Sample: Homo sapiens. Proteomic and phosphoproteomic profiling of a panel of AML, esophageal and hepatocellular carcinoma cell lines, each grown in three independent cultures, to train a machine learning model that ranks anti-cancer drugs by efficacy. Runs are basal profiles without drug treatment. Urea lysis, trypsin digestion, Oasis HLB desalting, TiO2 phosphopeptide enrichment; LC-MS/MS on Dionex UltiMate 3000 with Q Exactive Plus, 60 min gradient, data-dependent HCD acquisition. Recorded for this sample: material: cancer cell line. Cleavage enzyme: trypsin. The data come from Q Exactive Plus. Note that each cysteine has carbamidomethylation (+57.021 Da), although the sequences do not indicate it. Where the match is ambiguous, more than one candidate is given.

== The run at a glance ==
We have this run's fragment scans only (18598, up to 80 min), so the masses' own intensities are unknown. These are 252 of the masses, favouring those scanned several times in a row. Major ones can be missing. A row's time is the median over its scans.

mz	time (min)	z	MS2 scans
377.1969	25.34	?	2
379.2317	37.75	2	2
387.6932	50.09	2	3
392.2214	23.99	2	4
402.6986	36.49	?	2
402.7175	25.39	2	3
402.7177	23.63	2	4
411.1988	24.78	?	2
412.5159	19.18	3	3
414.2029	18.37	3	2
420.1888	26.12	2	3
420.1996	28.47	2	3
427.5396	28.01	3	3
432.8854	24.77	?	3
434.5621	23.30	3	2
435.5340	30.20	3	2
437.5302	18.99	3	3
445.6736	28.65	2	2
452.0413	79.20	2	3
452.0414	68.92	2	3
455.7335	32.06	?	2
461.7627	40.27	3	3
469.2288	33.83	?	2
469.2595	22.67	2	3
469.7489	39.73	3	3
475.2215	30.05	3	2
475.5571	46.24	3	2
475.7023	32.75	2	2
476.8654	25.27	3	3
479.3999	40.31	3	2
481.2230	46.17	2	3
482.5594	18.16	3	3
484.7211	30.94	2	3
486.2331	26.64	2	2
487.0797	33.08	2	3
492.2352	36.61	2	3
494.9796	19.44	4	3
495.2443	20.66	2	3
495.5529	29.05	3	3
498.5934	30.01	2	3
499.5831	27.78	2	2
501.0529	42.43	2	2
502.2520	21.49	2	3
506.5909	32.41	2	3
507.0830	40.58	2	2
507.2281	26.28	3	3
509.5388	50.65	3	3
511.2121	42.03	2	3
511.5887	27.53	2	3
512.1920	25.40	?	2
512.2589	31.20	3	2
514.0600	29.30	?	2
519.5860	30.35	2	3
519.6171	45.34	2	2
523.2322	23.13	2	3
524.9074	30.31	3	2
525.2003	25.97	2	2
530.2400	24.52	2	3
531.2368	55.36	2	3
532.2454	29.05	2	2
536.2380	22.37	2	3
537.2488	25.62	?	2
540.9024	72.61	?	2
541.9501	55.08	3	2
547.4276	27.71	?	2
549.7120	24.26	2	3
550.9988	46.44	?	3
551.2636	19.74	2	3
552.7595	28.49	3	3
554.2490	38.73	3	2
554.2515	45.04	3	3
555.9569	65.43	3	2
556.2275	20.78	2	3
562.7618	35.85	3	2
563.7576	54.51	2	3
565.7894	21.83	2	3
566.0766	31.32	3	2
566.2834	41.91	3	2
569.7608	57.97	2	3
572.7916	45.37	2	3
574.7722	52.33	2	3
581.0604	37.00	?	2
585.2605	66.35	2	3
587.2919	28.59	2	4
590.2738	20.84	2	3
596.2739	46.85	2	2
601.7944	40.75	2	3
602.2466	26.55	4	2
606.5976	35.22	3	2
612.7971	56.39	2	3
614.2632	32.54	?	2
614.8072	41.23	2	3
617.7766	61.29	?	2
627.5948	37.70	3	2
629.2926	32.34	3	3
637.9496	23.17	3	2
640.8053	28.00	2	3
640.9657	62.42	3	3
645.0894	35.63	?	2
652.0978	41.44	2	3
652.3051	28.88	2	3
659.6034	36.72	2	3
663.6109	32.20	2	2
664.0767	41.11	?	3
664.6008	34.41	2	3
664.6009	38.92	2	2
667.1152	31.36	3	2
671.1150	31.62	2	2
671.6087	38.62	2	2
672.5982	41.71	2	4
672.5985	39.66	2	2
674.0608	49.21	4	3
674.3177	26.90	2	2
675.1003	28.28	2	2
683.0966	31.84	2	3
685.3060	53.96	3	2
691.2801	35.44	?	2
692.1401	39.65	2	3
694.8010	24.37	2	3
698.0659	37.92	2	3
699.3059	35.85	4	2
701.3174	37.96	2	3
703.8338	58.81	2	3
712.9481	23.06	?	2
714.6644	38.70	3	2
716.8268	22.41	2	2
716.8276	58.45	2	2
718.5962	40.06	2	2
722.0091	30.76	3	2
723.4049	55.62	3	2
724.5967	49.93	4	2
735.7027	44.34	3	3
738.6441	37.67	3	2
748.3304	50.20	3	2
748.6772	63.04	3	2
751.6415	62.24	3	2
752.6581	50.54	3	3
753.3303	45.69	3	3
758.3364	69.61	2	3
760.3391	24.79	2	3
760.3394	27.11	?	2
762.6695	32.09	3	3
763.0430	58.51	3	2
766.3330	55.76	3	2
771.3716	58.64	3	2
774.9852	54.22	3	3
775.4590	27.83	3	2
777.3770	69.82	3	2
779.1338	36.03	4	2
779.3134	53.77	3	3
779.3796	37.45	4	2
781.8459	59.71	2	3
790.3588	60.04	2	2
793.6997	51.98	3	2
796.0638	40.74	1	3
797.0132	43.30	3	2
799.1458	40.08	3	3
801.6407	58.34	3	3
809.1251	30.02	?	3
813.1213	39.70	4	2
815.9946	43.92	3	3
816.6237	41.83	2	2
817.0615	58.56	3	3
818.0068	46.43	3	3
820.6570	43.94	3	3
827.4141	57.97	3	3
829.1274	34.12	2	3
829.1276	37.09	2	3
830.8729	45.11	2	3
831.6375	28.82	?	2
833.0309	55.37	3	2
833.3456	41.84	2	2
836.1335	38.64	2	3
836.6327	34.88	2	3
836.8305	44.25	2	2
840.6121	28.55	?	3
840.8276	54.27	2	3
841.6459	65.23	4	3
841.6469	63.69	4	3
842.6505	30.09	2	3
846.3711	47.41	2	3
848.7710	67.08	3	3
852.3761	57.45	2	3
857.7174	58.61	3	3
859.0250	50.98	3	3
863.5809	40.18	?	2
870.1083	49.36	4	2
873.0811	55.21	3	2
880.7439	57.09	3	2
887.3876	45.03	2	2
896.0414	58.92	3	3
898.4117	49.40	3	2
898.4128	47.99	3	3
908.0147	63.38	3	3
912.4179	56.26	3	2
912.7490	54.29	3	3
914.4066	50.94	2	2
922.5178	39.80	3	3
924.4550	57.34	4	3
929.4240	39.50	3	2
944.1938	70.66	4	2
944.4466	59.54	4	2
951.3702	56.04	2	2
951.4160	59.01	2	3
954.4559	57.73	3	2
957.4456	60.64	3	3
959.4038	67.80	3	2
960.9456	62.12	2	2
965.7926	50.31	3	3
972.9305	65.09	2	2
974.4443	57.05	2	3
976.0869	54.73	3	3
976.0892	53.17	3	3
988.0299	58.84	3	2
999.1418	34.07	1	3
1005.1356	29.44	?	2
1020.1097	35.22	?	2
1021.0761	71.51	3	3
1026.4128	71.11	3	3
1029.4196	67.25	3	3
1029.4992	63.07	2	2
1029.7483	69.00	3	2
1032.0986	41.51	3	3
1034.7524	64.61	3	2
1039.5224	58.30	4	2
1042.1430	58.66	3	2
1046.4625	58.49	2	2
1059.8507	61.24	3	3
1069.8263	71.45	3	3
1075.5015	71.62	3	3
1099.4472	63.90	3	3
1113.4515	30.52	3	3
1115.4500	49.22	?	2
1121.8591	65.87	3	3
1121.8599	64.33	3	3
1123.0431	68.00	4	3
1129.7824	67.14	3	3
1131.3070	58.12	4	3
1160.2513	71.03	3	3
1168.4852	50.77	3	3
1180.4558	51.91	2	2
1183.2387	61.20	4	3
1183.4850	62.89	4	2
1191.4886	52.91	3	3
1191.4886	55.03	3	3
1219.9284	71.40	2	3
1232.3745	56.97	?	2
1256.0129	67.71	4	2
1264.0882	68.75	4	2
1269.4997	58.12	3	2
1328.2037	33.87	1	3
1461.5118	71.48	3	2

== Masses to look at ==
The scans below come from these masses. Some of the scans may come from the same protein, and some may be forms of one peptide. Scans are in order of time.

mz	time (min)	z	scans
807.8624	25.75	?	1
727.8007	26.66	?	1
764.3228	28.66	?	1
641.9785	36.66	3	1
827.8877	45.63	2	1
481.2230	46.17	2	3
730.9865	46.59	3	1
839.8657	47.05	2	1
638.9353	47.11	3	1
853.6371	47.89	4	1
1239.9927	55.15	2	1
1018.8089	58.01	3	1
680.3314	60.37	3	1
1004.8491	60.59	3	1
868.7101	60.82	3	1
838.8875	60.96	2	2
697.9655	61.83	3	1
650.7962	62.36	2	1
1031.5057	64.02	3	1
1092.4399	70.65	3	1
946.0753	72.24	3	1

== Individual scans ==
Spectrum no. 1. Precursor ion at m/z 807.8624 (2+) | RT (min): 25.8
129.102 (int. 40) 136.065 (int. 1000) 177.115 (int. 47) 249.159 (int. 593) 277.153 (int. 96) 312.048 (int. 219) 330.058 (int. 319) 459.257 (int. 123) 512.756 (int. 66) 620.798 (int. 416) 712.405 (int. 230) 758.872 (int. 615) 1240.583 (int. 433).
Ion assignments: 129.102 (y1-H2O), 249.159 (a2), 277.153 (b2), 459.257 (y4), 512.756 (y9-H3PO4²⁺), 620.798 (y11-H3PO4²⁺), 712.405 (y6), 758.872 (parent-H3PO4²⁺), 1240.583 (y11-H3PO4)
Assignment: YISENES[+79.9663]PRPSQK
Reliability: 85%
From: Ubiquitin carboxyl-terminal hydrolase 1 (USP1, O94782)

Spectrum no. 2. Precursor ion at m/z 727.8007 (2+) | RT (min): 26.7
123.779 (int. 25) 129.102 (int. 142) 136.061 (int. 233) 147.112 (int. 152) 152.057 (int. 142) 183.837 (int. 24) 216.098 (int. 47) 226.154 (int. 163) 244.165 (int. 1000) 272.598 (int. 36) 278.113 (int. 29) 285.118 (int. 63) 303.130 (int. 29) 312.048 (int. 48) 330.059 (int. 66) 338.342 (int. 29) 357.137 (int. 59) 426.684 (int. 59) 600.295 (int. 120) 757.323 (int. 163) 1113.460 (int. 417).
Ion assignments: 129.102 (y1-H2O), 147.112 (y1), 216.098 (b2), 226.154 (y2-H2O), 244.165 (y2), 285.118 (b3-H2O), 303.130 (b3), 357.137 (internal PSGD), 600.295 (y6), 757.323 (b7-H3PO4), 1113.460 (b11-H3PO4)
Assignment: SQSFTHS[+79.9663]PSGDPK
Reliability: 65%
Runners-up: SQSFT[+79.9663]HSPSGDPK (25%)
From: Centrosomal protein of 170 kDa protein B (CEP170B, Q9Y4F5)

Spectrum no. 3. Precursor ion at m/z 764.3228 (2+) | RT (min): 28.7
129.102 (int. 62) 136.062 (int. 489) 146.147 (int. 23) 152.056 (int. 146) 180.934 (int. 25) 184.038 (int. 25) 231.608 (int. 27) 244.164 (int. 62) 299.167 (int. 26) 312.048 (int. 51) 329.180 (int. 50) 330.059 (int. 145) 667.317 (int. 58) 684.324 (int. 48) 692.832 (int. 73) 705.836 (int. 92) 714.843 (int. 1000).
Ion assignments: 129.102 (y1-H2O), 244.164 (y2), 329.180 (b3)
Assignment: KAEPSEVDM[+15.9949]NS[+79.9663]PK
Reliability: 40%
Runners-up: KAEPS[+79.9663]EVDM[+15.9949]NSPK (20%)
From: Nucleolar RNA helicase 2 (DDX21, Q9NR30), if the peptide is right

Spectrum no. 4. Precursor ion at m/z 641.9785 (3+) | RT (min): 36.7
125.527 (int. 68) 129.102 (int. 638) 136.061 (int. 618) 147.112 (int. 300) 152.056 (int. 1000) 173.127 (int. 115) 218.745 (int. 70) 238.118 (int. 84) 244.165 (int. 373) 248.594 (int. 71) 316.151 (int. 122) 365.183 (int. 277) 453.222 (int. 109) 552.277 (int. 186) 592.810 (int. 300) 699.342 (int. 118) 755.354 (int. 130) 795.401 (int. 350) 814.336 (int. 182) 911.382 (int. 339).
Ion assignments: 129.102 (y1-H2O), 147.112 (y1), 173.127 (a2), 244.165 (y2), 316.151 (b3), 552.277 (b5), 699.342 (b6), 755.354 (y14²⁺), 814.336 (y8), 911.382 (y9)
Assignment: ISDVHFSVKPSASASS[+79.9663]PK
Reliability: 50%
Runners-up: ISDVHFSVKPSAS[+79.9663]ASSPK (15%); ISDVHFSVKPS[+79.9663]ASASSPK (15%); ISDVHFSVKPSASAS[+79.9663]SPK (10%)
From: Chromobox protein homolog 6 (CBX6, O95503)

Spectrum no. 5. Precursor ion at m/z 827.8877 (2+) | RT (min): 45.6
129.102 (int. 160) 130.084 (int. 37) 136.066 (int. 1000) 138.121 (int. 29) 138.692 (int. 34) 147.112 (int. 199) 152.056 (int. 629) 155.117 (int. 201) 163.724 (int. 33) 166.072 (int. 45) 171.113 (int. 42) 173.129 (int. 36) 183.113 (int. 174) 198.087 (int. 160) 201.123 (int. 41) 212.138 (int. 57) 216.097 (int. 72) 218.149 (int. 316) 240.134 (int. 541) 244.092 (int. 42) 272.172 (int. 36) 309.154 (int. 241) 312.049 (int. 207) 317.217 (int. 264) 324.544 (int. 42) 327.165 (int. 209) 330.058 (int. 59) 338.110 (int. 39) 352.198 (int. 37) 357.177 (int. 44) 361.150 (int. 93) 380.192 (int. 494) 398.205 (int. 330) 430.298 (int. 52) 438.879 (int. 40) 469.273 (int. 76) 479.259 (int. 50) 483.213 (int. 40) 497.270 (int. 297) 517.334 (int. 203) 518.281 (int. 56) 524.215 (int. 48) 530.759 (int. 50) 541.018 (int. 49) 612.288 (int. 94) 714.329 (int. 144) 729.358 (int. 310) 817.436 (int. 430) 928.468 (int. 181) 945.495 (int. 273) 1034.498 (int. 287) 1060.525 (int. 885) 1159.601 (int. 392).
Ion assignments: 129.102 (y1-H2O), 130.084 (y1-NH3), 147.112 (y1), 171.113 (internal IG), 183.113 (b2-H3PO4), 198.087 (internal GSA-H2O), 201.123 (y2-NH3), 216.097 (internal GSA), 218.149 (y2), 240.134 (b3-H3PO4), 244.092 (internal DQ), 317.217 (y3), 327.165 (b4-H3PO4), 338.110 (b3), 398.205 (b5-H3PO4), 430.298 (y4), 497.270 (b6-H3PO4), 517.334 (y5), 530.759 (y10²⁺), 612.288 (b7-H3PO4), 817.436 (y8), 928.468 (y9-NH3), 945.495 (y9), 1060.525 (y10), 1159.601 (y11)
Assignment: S[+79.9663]IGSAVDQGNESIVAK
Reliability: 98%
From: Rac GTPase-activating protein 1 (RACGAP1, Q9H0H5)

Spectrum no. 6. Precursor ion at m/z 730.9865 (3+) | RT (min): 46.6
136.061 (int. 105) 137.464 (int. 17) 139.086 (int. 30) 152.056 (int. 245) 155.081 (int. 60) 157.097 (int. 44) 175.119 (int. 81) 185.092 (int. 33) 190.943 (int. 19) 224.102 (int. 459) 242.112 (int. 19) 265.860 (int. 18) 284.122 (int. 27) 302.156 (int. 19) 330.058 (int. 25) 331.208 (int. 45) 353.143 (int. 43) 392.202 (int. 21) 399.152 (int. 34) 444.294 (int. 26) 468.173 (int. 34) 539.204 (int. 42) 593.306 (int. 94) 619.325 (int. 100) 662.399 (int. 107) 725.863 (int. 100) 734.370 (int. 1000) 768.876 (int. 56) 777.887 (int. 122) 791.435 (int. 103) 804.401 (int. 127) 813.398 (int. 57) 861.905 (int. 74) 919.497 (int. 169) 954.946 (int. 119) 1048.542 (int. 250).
Ion assignments: 155.081 (internal PG), 157.097 (a2), 175.119 (y1), 185.092 (b2), 224.102 (b3-H2O), 242.112 (b3), 284.122 (internal PGE), 331.208 (y3), 353.143 (b4-H2O), 399.152 (internal PGED), 444.294 (y4), 468.173 (b5-H2O), 539.204 (b6-H2O), 593.306 (y10²⁺), 662.399 (y6), 725.863 (y14-NH3²⁺), 734.370 (y14²⁺), 768.876 (y15-H3PO4²⁺), 791.435 (y7), 804.401 (y16-H3PO4²⁺), 861.905 (y17-H3PO4²⁺), 919.497 (y8), 954.946 (y19-H3PO4²⁺), 1048.542 (y9)
Assignment: SPGEDAS[+79.9663]PGAGHEQEAFLGVR
Reliability: 95%
From: Beta/gamma crystallin domain-containing protein 1 (CRYBG1, Q9Y4K1)

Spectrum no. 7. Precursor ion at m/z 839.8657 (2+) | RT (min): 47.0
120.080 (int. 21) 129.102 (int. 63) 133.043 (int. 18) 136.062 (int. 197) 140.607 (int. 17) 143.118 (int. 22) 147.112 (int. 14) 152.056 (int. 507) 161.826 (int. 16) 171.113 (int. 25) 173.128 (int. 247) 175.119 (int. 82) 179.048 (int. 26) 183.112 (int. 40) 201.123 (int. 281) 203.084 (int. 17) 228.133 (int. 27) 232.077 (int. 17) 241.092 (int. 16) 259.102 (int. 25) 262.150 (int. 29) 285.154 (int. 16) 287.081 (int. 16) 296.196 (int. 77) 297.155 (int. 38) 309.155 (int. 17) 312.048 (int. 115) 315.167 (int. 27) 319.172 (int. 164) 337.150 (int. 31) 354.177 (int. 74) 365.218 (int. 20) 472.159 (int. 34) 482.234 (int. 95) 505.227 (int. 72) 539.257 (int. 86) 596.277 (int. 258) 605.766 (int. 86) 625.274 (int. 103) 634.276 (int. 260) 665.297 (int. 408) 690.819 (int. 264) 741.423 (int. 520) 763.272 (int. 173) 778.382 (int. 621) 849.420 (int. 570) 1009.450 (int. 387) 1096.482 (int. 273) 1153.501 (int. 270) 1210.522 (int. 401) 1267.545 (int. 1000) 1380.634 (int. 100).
Ion assignments: 133.043 (C(cam) immonium), 143.118 (internal IG-CO), 171.113 (internal IG), 173.128 (a2), 175.119 (y1), 183.112 (b2-H2O), 201.123 (b2), 228.133 (internal IGG), 232.077 (internal CA), 259.102 (internal GGGS), 262.150 (y2), 285.154 (internal IGGG), 296.196 (b3-H2O), 315.167 (internal SIGG), 319.172 (y3), 482.234 (y4), 505.227 (y10-H3PO4²⁺), 539.257 (y5), 596.277 (y6), 605.766 (y13-H3PO4²⁺), 634.276 (y14-H3PO4²⁺), 665.297 (y7-H3PO4), 690.819 (y15-H3PO4²⁺), 763.272 (y7), 778.382 (y8-H3PO4), 849.420 (y9-H3PO4), 1009.450 (y10-H3PO4), 1096.482 (y11-H3PO4), 1153.501 (y12-H3PO4), 1210.522 (y13-H3PO4), 1267.545 (y14-H3PO4), 1380.634 (y15-H3PO4)
Assignment: ISIGGGSCAIS[+79.9663]GGYGSR
Reliability: 99%
From: Keratin, type II cytoskeletal 6A (KRT6A, P02538) (or a close relative), a common contaminant

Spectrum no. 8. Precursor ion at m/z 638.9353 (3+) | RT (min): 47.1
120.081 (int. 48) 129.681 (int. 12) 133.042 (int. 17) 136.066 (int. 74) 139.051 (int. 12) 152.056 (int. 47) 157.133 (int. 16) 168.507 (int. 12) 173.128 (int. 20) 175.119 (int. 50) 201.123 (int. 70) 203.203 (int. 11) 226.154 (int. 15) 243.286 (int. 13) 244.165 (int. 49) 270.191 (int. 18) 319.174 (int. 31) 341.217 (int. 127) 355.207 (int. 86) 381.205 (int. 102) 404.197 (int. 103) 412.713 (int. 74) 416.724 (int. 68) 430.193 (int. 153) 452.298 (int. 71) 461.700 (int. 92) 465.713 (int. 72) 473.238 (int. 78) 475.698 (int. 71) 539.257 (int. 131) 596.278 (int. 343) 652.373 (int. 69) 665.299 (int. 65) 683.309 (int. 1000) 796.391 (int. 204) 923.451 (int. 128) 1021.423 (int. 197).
Relative to scan 7, this peptide measures about 236.07 Da heavier. Shared peaks include scan 7's y1, y3, y5 and y6.
Ion assignments: 133.042 (C(cam) immonium), 173.128 (internal IS-CO), 175.119 (y1), 201.123 (internal IS), 270.191 (b2), 319.174 (y3), 452.298 (b4-H3PO4), 475.698 (b9-H3PO4²⁺), 539.257 (y5), 596.278 (y6), 665.299 (y7-H2O), 683.309 (y7), 796.391 (y8), 1021.423 (b10-H3PO4)
Assignment: RIS[+79.9663]IGGGS[+79.9663]CAISGGYGSR
Reliability: 99%
From: Keratin, type II cytoskeletal 6A (KRT6A, P02538) (or a close relative), a common contaminant

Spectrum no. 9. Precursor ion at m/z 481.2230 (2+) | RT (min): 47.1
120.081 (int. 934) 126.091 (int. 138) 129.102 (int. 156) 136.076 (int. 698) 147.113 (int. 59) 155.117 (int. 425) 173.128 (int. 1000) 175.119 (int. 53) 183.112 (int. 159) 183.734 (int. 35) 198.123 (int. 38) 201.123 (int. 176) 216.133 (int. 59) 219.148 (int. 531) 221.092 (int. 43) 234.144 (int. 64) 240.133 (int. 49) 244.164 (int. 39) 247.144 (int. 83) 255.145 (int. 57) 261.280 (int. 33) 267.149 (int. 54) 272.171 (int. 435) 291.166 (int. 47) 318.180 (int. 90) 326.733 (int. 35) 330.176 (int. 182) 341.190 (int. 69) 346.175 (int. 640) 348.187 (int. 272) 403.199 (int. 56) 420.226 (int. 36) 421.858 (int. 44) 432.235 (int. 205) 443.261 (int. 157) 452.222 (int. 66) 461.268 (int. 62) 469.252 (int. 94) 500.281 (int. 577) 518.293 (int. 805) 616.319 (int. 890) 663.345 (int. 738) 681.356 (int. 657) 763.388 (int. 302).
Ion assignments: 129.102 (y1-H2O), 136.076 (Y immonium), 147.113 (y1), 183.112 (b2-H3PO4), 216.133 (y2-H2O), 221.092 (internal YG), 234.144 (y2), 291.166 (y3), 330.176 (y4-H2O), 346.175 (b3-H3PO4), 348.187 (y4), 403.199 (b4-H3PO4), 432.235 (parent-H3PO4²⁺), 443.261 (y5-H2O), 461.268 (y5), 500.281 (y6-H2O), 518.293 (y6), 663.345 (y7-H2O), 681.356 (y7)
Assignment: S[+79.9663]LYGLGGSK
Reliability: 99%
From: Keratin, type II cytoskeletal 6A (KRT6A, P02538) (or a close relative), a common contaminant

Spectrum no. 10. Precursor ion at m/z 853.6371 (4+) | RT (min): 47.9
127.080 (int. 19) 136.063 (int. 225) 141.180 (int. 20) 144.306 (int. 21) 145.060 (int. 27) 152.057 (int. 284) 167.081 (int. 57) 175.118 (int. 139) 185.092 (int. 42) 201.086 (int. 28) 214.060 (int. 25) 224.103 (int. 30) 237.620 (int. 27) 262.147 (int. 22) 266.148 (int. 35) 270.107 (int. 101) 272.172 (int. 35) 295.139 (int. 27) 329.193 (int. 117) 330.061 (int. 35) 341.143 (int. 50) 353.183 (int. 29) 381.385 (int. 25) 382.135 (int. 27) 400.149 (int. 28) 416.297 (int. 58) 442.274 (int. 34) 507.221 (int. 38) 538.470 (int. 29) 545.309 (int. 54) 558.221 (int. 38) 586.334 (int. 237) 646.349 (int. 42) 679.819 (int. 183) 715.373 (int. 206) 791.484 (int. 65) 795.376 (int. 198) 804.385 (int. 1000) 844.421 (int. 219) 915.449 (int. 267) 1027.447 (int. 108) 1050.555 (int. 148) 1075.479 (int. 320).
Ion assignments: 175.118 (y1), 270.107 (internal PN[+0.9840]G), 272.172 (y2), 329.193 (y3), 341.143 (internal APN[+0.9840]G), 442.274 (y4), 586.334 (y6), 679.819 (y13²⁺), 715.373 (y7), 844.421 (y8), 915.449 (y9), 1027.447 (b22²⁺), 1075.479 (y10)
Assignment: GAPGS[+79.9663]PTQERPAGGLGEAPN[+0.9840]GAPSVCAEEGSLGPR
Reliability: 85%
From: Beta/gamma crystallin domain-containing protein 1 (CRYBG1, Q9Y4K1)

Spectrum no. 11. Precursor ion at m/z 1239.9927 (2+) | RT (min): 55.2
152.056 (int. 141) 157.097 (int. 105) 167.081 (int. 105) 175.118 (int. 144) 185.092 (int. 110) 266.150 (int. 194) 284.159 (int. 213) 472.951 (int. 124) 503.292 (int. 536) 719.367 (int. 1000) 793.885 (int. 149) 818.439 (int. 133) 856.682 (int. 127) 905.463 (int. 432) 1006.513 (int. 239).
Ion assignments: 157.097 (a2), 167.081 (b2-H2O), 175.118 (y1), 185.092 (b2), 266.150 (b3-H2O), 284.159 (b3), 503.292 (y4), 719.367 (y6), 818.439 (y7), 905.463 (y8), 1006.513 (y9)
Assignment: PSVFGNDS[+79.9663]DDDDETSVSESLQR
Reliability: 80%
Runners-up: PS[+79.9663]VFGNDSDDDDETSVSESLQR (5%)
From: Nuclear speckle splicing regulatory protein 1 (NSRP1, Q9H0G5)

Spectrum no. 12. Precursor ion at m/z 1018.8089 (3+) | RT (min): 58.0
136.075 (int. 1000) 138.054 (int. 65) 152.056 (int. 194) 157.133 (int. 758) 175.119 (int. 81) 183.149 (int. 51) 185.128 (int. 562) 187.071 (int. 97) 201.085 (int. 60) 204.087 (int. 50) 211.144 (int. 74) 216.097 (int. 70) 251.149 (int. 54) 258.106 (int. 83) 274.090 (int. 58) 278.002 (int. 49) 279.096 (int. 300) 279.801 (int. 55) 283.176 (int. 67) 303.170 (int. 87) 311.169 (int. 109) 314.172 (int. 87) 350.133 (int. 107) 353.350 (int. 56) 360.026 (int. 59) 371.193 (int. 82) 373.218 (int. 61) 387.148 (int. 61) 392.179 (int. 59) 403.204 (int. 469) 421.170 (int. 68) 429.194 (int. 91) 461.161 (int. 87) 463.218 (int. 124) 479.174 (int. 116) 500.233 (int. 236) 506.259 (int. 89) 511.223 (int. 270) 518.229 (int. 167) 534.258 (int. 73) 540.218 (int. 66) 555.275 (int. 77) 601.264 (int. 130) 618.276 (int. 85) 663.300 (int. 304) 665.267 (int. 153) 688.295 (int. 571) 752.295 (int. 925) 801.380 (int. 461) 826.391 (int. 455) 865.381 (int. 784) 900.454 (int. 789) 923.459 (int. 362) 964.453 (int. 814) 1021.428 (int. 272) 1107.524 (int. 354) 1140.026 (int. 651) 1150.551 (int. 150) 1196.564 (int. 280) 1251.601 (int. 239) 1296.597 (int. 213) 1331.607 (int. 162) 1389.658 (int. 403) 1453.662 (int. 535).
Ion assignments: 136.075 (Y immonium), 157.133 (a2), 175.119 (y1), 185.128 (b2), 187.071 (internal DA), 201.085 (internal AE), 216.097 (internal SQ), 251.149 (internal HI), 279.096 (internal YD), 314.172 (internal AEL), 350.133 (internal YDA), 392.179 (internal LYD), 403.204 (y3), 429.194 (internal DAEL), 463.218 (b4), 479.174 (internal YDAE), 506.259 (a5), 518.229 (y4), 534.258 (b5), 601.264 (y5-CH4SO), 663.300 (b6), 665.267 (y5), 752.295 (y6), 801.380 (b14²⁺), 865.381 (y7), 900.454 (y8-CH4SO), 964.453 (y8), 1140.026 (y20²⁺), 1150.551 (y10), 1196.564 (y21²⁺), 1251.601 (y11), 1296.597 (y23²⁺), 1389.658 (y13-CH4SO), 1453.662 (y13)
Assignment: ALYDAELSQMQTHISDTSVVLSM[+15.9949]DNNR
Reliability: 99%
From: Keratin, type II cytoskeletal 6A (KRT6A, P02538) (or a close relative), a common contaminant

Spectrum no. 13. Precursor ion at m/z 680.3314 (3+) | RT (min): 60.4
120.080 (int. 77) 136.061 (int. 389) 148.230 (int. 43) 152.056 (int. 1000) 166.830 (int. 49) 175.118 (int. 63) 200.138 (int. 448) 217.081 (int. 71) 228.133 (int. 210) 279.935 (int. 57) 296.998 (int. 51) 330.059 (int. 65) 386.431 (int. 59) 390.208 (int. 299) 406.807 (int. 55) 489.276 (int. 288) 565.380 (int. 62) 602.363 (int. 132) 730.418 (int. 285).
Ion assignments: 175.118 (y1), 200.138 (a2), 217.081 (internal SE), 228.133 (b2), 390.208 (y3), 489.276 (y4), 602.363 (y5), 730.418 (y6)
Assignment: NLSELQDTS[+79.9663]LQQLVSQR
Reliability: 50%
Runners-up: NLS[+79.9663]ELQDTSLQQLVSQR (20%); NLSELQDT[+79.9663]SLQQLVSQR (15%)
From: Deoxynucleotidyltransferase terminal-interacting protein 2 (DNTTIP2, Q5QJE6)

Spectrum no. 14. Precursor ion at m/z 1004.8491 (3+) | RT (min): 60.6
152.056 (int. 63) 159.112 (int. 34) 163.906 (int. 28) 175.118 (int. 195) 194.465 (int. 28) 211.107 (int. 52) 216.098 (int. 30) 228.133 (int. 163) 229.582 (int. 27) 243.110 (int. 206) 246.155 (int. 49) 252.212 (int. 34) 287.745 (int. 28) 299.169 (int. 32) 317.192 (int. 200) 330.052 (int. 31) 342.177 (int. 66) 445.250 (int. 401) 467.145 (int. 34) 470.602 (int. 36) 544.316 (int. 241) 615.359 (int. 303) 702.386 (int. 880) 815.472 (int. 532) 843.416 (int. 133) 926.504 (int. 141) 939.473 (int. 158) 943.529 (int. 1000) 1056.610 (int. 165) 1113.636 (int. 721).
Ion assignments: 175.118 (y1), 211.107 (b2-NH3), 216.098 (internal NT), 228.133 (b2), 243.110 (internal QN), 246.155 (y2), 299.169 (internal QGI), 317.192 (y3), 342.177 (b3), 445.250 (y4), 544.316 (y5), 615.359 (y6), 702.386 (y7), 815.472 (y8), 843.416 (b8), 926.504 (y9-NH3), 939.473 (b9-NH3), 943.529 (y9), 1056.610 (y10), 1113.636 (y11)
Assignment: VQNTSLEAIVQNASSDNQGIQLSAVQAAR
Reliability: 99%
From: Importin subunit alpha-3 (KPNA4, O00629)

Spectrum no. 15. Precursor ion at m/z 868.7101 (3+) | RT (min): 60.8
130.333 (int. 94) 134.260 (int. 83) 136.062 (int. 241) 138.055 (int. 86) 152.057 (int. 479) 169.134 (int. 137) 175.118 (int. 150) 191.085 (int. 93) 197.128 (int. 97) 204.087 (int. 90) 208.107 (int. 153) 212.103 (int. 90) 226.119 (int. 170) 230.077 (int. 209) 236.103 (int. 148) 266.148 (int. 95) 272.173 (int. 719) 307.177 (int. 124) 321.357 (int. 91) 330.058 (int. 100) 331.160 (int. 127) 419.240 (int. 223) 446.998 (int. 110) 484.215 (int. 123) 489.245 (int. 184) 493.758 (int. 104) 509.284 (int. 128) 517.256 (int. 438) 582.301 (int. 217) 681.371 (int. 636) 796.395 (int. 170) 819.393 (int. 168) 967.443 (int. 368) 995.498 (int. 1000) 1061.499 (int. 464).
Ion assignments: 169.134 (internal PV-CO), 175.118 (y1), 197.128 (internal PV), 272.173 (y2), 419.240 (y3), 489.245 (y8-H2O²⁺), 582.301 (y4), 681.371 (y5), 796.395 (y6), 995.498 (y8), 1061.499 (b10-H3PO4)
Assignment: LDDGHLNNS[+79.9663]LSS[+79.9663]PVQADVYFPR
Reliability: 55%
Runners-up: LDDGHLNNSLS[+79.9663]S[+79.9663]PVQADVYFPR (25%); LDDGHLNNS[+79.9663]LS[+79.9663]SPVQADVYFPR (10%)
From: Galectin-related protein (LGALSL, Q3ZCW2)

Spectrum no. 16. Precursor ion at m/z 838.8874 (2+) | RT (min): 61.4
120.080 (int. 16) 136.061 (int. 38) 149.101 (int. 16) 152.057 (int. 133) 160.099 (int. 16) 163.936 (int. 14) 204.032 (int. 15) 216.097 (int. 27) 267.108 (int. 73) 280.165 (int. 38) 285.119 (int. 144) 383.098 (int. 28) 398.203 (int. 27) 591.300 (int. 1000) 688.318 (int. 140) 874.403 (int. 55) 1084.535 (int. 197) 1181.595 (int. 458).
Ion assignments: 216.097 (b2), 285.119 (b3-H3PO4), 383.098 (b3), 398.203 (b4-H3PO4), 591.300 (y10²⁺), 688.318 (y6), 874.403 (y7), 1084.535 (y9), 1181.595 (y10)
Assignment: NTS[+79.9663]LPPLWSPEAER
Reliability: 85%
From: Nuclear pore complex protein Nup153 (NUP153, P49790)

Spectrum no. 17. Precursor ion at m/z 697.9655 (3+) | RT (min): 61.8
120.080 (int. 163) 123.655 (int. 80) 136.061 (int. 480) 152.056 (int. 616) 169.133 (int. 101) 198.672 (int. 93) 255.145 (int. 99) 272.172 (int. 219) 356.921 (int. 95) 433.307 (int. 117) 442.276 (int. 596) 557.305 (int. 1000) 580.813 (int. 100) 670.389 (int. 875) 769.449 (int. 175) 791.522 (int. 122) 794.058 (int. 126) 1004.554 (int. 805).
Ion assignments: 255.145 (y2-NH3), 272.172 (y2), 442.276 (y4), 557.305 (y5), 670.389 (y6)
Assignment: AGM[+15.9949]SSNQSIS[+79.9663]S[+79.9663]PVLDAVPR
Reliability: 25%
Runners-up: AGM[+15.9949]SSNQS[+79.9663]ISS[+79.9663]PVLDAVPR (15%); AGM[+15.9949]SSNQS[+79.9663]IS[+79.9663]SPVLDAVPR (10%); AGM[+15.9949]S[+79.9663]SNQSISS[+79.9663]PVLDAVPR (10%)
From: Serine/arginine repetitive matrix protein 2 (SRRM2, Q9UQ35), if the peptide is right

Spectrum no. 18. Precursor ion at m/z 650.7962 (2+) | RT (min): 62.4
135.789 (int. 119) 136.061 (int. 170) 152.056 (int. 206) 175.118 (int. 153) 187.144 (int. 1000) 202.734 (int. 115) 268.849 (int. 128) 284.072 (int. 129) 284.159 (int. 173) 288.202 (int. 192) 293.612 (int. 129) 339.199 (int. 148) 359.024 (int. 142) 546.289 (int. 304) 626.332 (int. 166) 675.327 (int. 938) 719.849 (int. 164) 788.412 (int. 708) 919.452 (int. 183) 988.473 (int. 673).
Ion assignments: 175.118 (y1), 187.144 (a2), 284.159 (b3-H3PO4), 288.202 (y2), 546.289 (y4), 675.327 (y5), 788.412 (y6), 919.452 (y7), 988.473 (y8-H3PO4)
Assignment: TLS[+79.9663]MIEEEIR
Reliability: 95%
From: PALM2-AKAP2 fusion protein (PALM2AKAP2, Q9Y2D5)

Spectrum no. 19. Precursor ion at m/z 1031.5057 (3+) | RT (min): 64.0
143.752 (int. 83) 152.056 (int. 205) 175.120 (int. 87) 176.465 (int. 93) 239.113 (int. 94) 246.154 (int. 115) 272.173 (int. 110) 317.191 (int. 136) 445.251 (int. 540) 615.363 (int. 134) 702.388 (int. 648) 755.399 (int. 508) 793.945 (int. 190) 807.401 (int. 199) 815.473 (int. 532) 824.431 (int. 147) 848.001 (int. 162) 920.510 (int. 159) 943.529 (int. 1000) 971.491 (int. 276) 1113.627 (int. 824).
Ion assignments: 175.120 (y1), 246.154 (y2), 317.191 (y3), 445.251 (y4), 615.363 (y6), 702.388 (y7), 815.473 (y8), 943.529 (y9), 1113.627 (y11)
Assignment: VQNTS[+79.9663]LEAIVQNASSDNQGIQLSAVQAAR
Reliability: 35%
Runners-up: VQNT[+79.9663]SLEAIVQNASSDNQGIQLSAVQAAR (25%); VQNTSLEAIVQNASS[+79.9663]DNQGIQLSAVQAAR (15%); VQNTSLEAIVQNAS[+79.9663]SDNQGIQLSAVQAAR (15%)
From: Importin subunit alpha-3 (KPNA4, O00629)

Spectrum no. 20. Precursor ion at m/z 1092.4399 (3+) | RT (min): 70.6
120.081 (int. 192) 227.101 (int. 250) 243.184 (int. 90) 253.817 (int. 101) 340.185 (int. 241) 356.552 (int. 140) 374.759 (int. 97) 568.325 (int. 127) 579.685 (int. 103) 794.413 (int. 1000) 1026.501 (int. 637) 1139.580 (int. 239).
Ion assignments: 120.081 (F immonium), 227.101 (internal PE), 340.185 (y6-H2O²⁺), 568.325 (y5), 794.413 (y7), 1026.501 (y9), 1139.580 (y10)
Assignment: GDMS[+79.9663]DEDDENEFFDAPEIITMPENLGHK
Reliability: 60%
From: Oxysterol-binding protein 1 (OSBP, P22059), if the peptide is right

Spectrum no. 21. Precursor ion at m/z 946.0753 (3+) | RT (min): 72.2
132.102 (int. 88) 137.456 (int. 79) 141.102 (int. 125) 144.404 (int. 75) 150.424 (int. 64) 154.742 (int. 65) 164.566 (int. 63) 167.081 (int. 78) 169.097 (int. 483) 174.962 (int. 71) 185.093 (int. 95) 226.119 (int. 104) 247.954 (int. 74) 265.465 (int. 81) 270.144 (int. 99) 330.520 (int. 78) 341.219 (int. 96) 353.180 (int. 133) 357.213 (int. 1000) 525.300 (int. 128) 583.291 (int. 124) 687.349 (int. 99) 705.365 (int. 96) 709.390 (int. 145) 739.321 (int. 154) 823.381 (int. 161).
Ion assignments: 132.102 (y1), 226.119 (internal PAG), 353.180 (internal SPAP), 357.213 (y4), 525.300 (y6), 709.390 (y8)
Assignment: STS[+79.9663]PSDSLPCSLAGSPAPS[+79.9663]PAPSPAPAGL
Reliability: 10%
Runners-up: STSPSDSLPCSLAGS[+79.9663]PAPS[+79.9663]PAPSPAPAGL (10%); STSPSDS[+79.9663]LPCSLAGSPAPS[+79.9663]PAPSPAPAGL (5%); STS[+79.9663]PSDSLPCSLAGS[+79.9663]PAPSPAPSPAPAGL (5%)
From: Krueppel-like factor 16 (KLF16, Q9BXK1), if the peptide is right

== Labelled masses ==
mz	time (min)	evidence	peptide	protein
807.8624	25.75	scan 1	YISENES[+79.9663]PRPSQK	USP1
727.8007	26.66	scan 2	SQSFTHS[+79.9663]PSGDPK (site uncertain)	CEP170B
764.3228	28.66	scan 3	KAEPSEVDM[+15.9949]NS[+79.9663]PK (only a guess)	DDX21, if the peptide is right
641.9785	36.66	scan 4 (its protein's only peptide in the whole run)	ISDVHFSVKPSASASS[+79.9663]PK (site uncertain)	CBX6 (rests on one peptide)
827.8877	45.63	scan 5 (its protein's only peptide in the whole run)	S[+79.9663]IGSAVDQGNESIVAK	RACGAP1 (rests on one peptide)
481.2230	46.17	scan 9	S[+79.9663]LYGLGGSK	KRT6A (or a close relative), a contaminant
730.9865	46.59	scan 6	SPGEDAS[+79.9663]PGAGHEQEAFLGVR	CRYBG1
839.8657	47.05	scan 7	ISIGGGSCAIS[+79.9663]GGYGSR	KRT6A (or a close relative), a contaminant
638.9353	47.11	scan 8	RIS[+79.9663]IGGGS[+79.9663]CAISGGYGSR	KRT6A (or a close relative), a contaminant
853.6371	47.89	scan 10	GAPGS[+79.9663]PTQERPAGGLGEAPN[+0.9840]GAPSVCAEEGSLGPR	CRYBG1
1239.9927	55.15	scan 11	PSVFGNDS[+79.9663]DDDDETSVSESLQR (site uncertain)	NSRP1
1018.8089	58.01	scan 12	ALYDAELSQMQTHISDTSVVLSM[+15.9949]DNNR	KRT6A (or a close relative), a contaminant
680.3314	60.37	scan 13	NLSELQDTS[+79.9663]LQQLVSQR (site uncertain)	DNTTIP2
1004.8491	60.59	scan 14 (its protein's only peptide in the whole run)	VQNTSLEAIVQNASSDNQGIQLSAVQAAR	KPNA4 (rests on one peptide)
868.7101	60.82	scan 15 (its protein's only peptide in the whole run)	LDDGHLNNS[+79.9663]LSS[+79.9663]PVQADVYFPR (site uncertain)	LGALSL (rests on one peptide)
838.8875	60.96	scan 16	NTS[+79.9663]LPPLWSPEAER	NUP153
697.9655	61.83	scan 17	AGM[+15.9949]SSNQSIS[+79.9663]S[+79.9663]PVLDAVPR (only a guess)	SRRM2, if the peptide is right
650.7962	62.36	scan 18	TLS[+79.9663]MIEEEIR	PALM2AKAP2
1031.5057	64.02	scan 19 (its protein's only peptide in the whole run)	VQNTS[+79.9663]LEAIVQNASSDNQGIQLSAVQAAR (site uncertain)	KPNA4 (rests on one peptide)
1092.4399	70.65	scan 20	GDMS[+79.9663]DEDDENEFFDAPEIITMPENLGHK (uncertain)	OSBP, if the peptide is right
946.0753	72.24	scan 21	STS[+79.9663]PSDSLPCSLAGSPAPS[+79.9663]PAPSPAPAGL (only a guess)	KLF16, if the peptide is right

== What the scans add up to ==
- Scans 6 and 10: 2 peptides of Beta/gamma crystallin domain-containing protein 1 (CRYBG1, Q9Y4K1). These scans cover residues 274-329 of its 2131 residues.
- Scans 7, 8, 9 and 12: 4 peptides of Keratin, type II cytoskeletal 6A (KRT6A, P02538), a common contaminant. These scans cover residues 60-86 and 300-326 of its 564 residues. Each could also come from a close relative.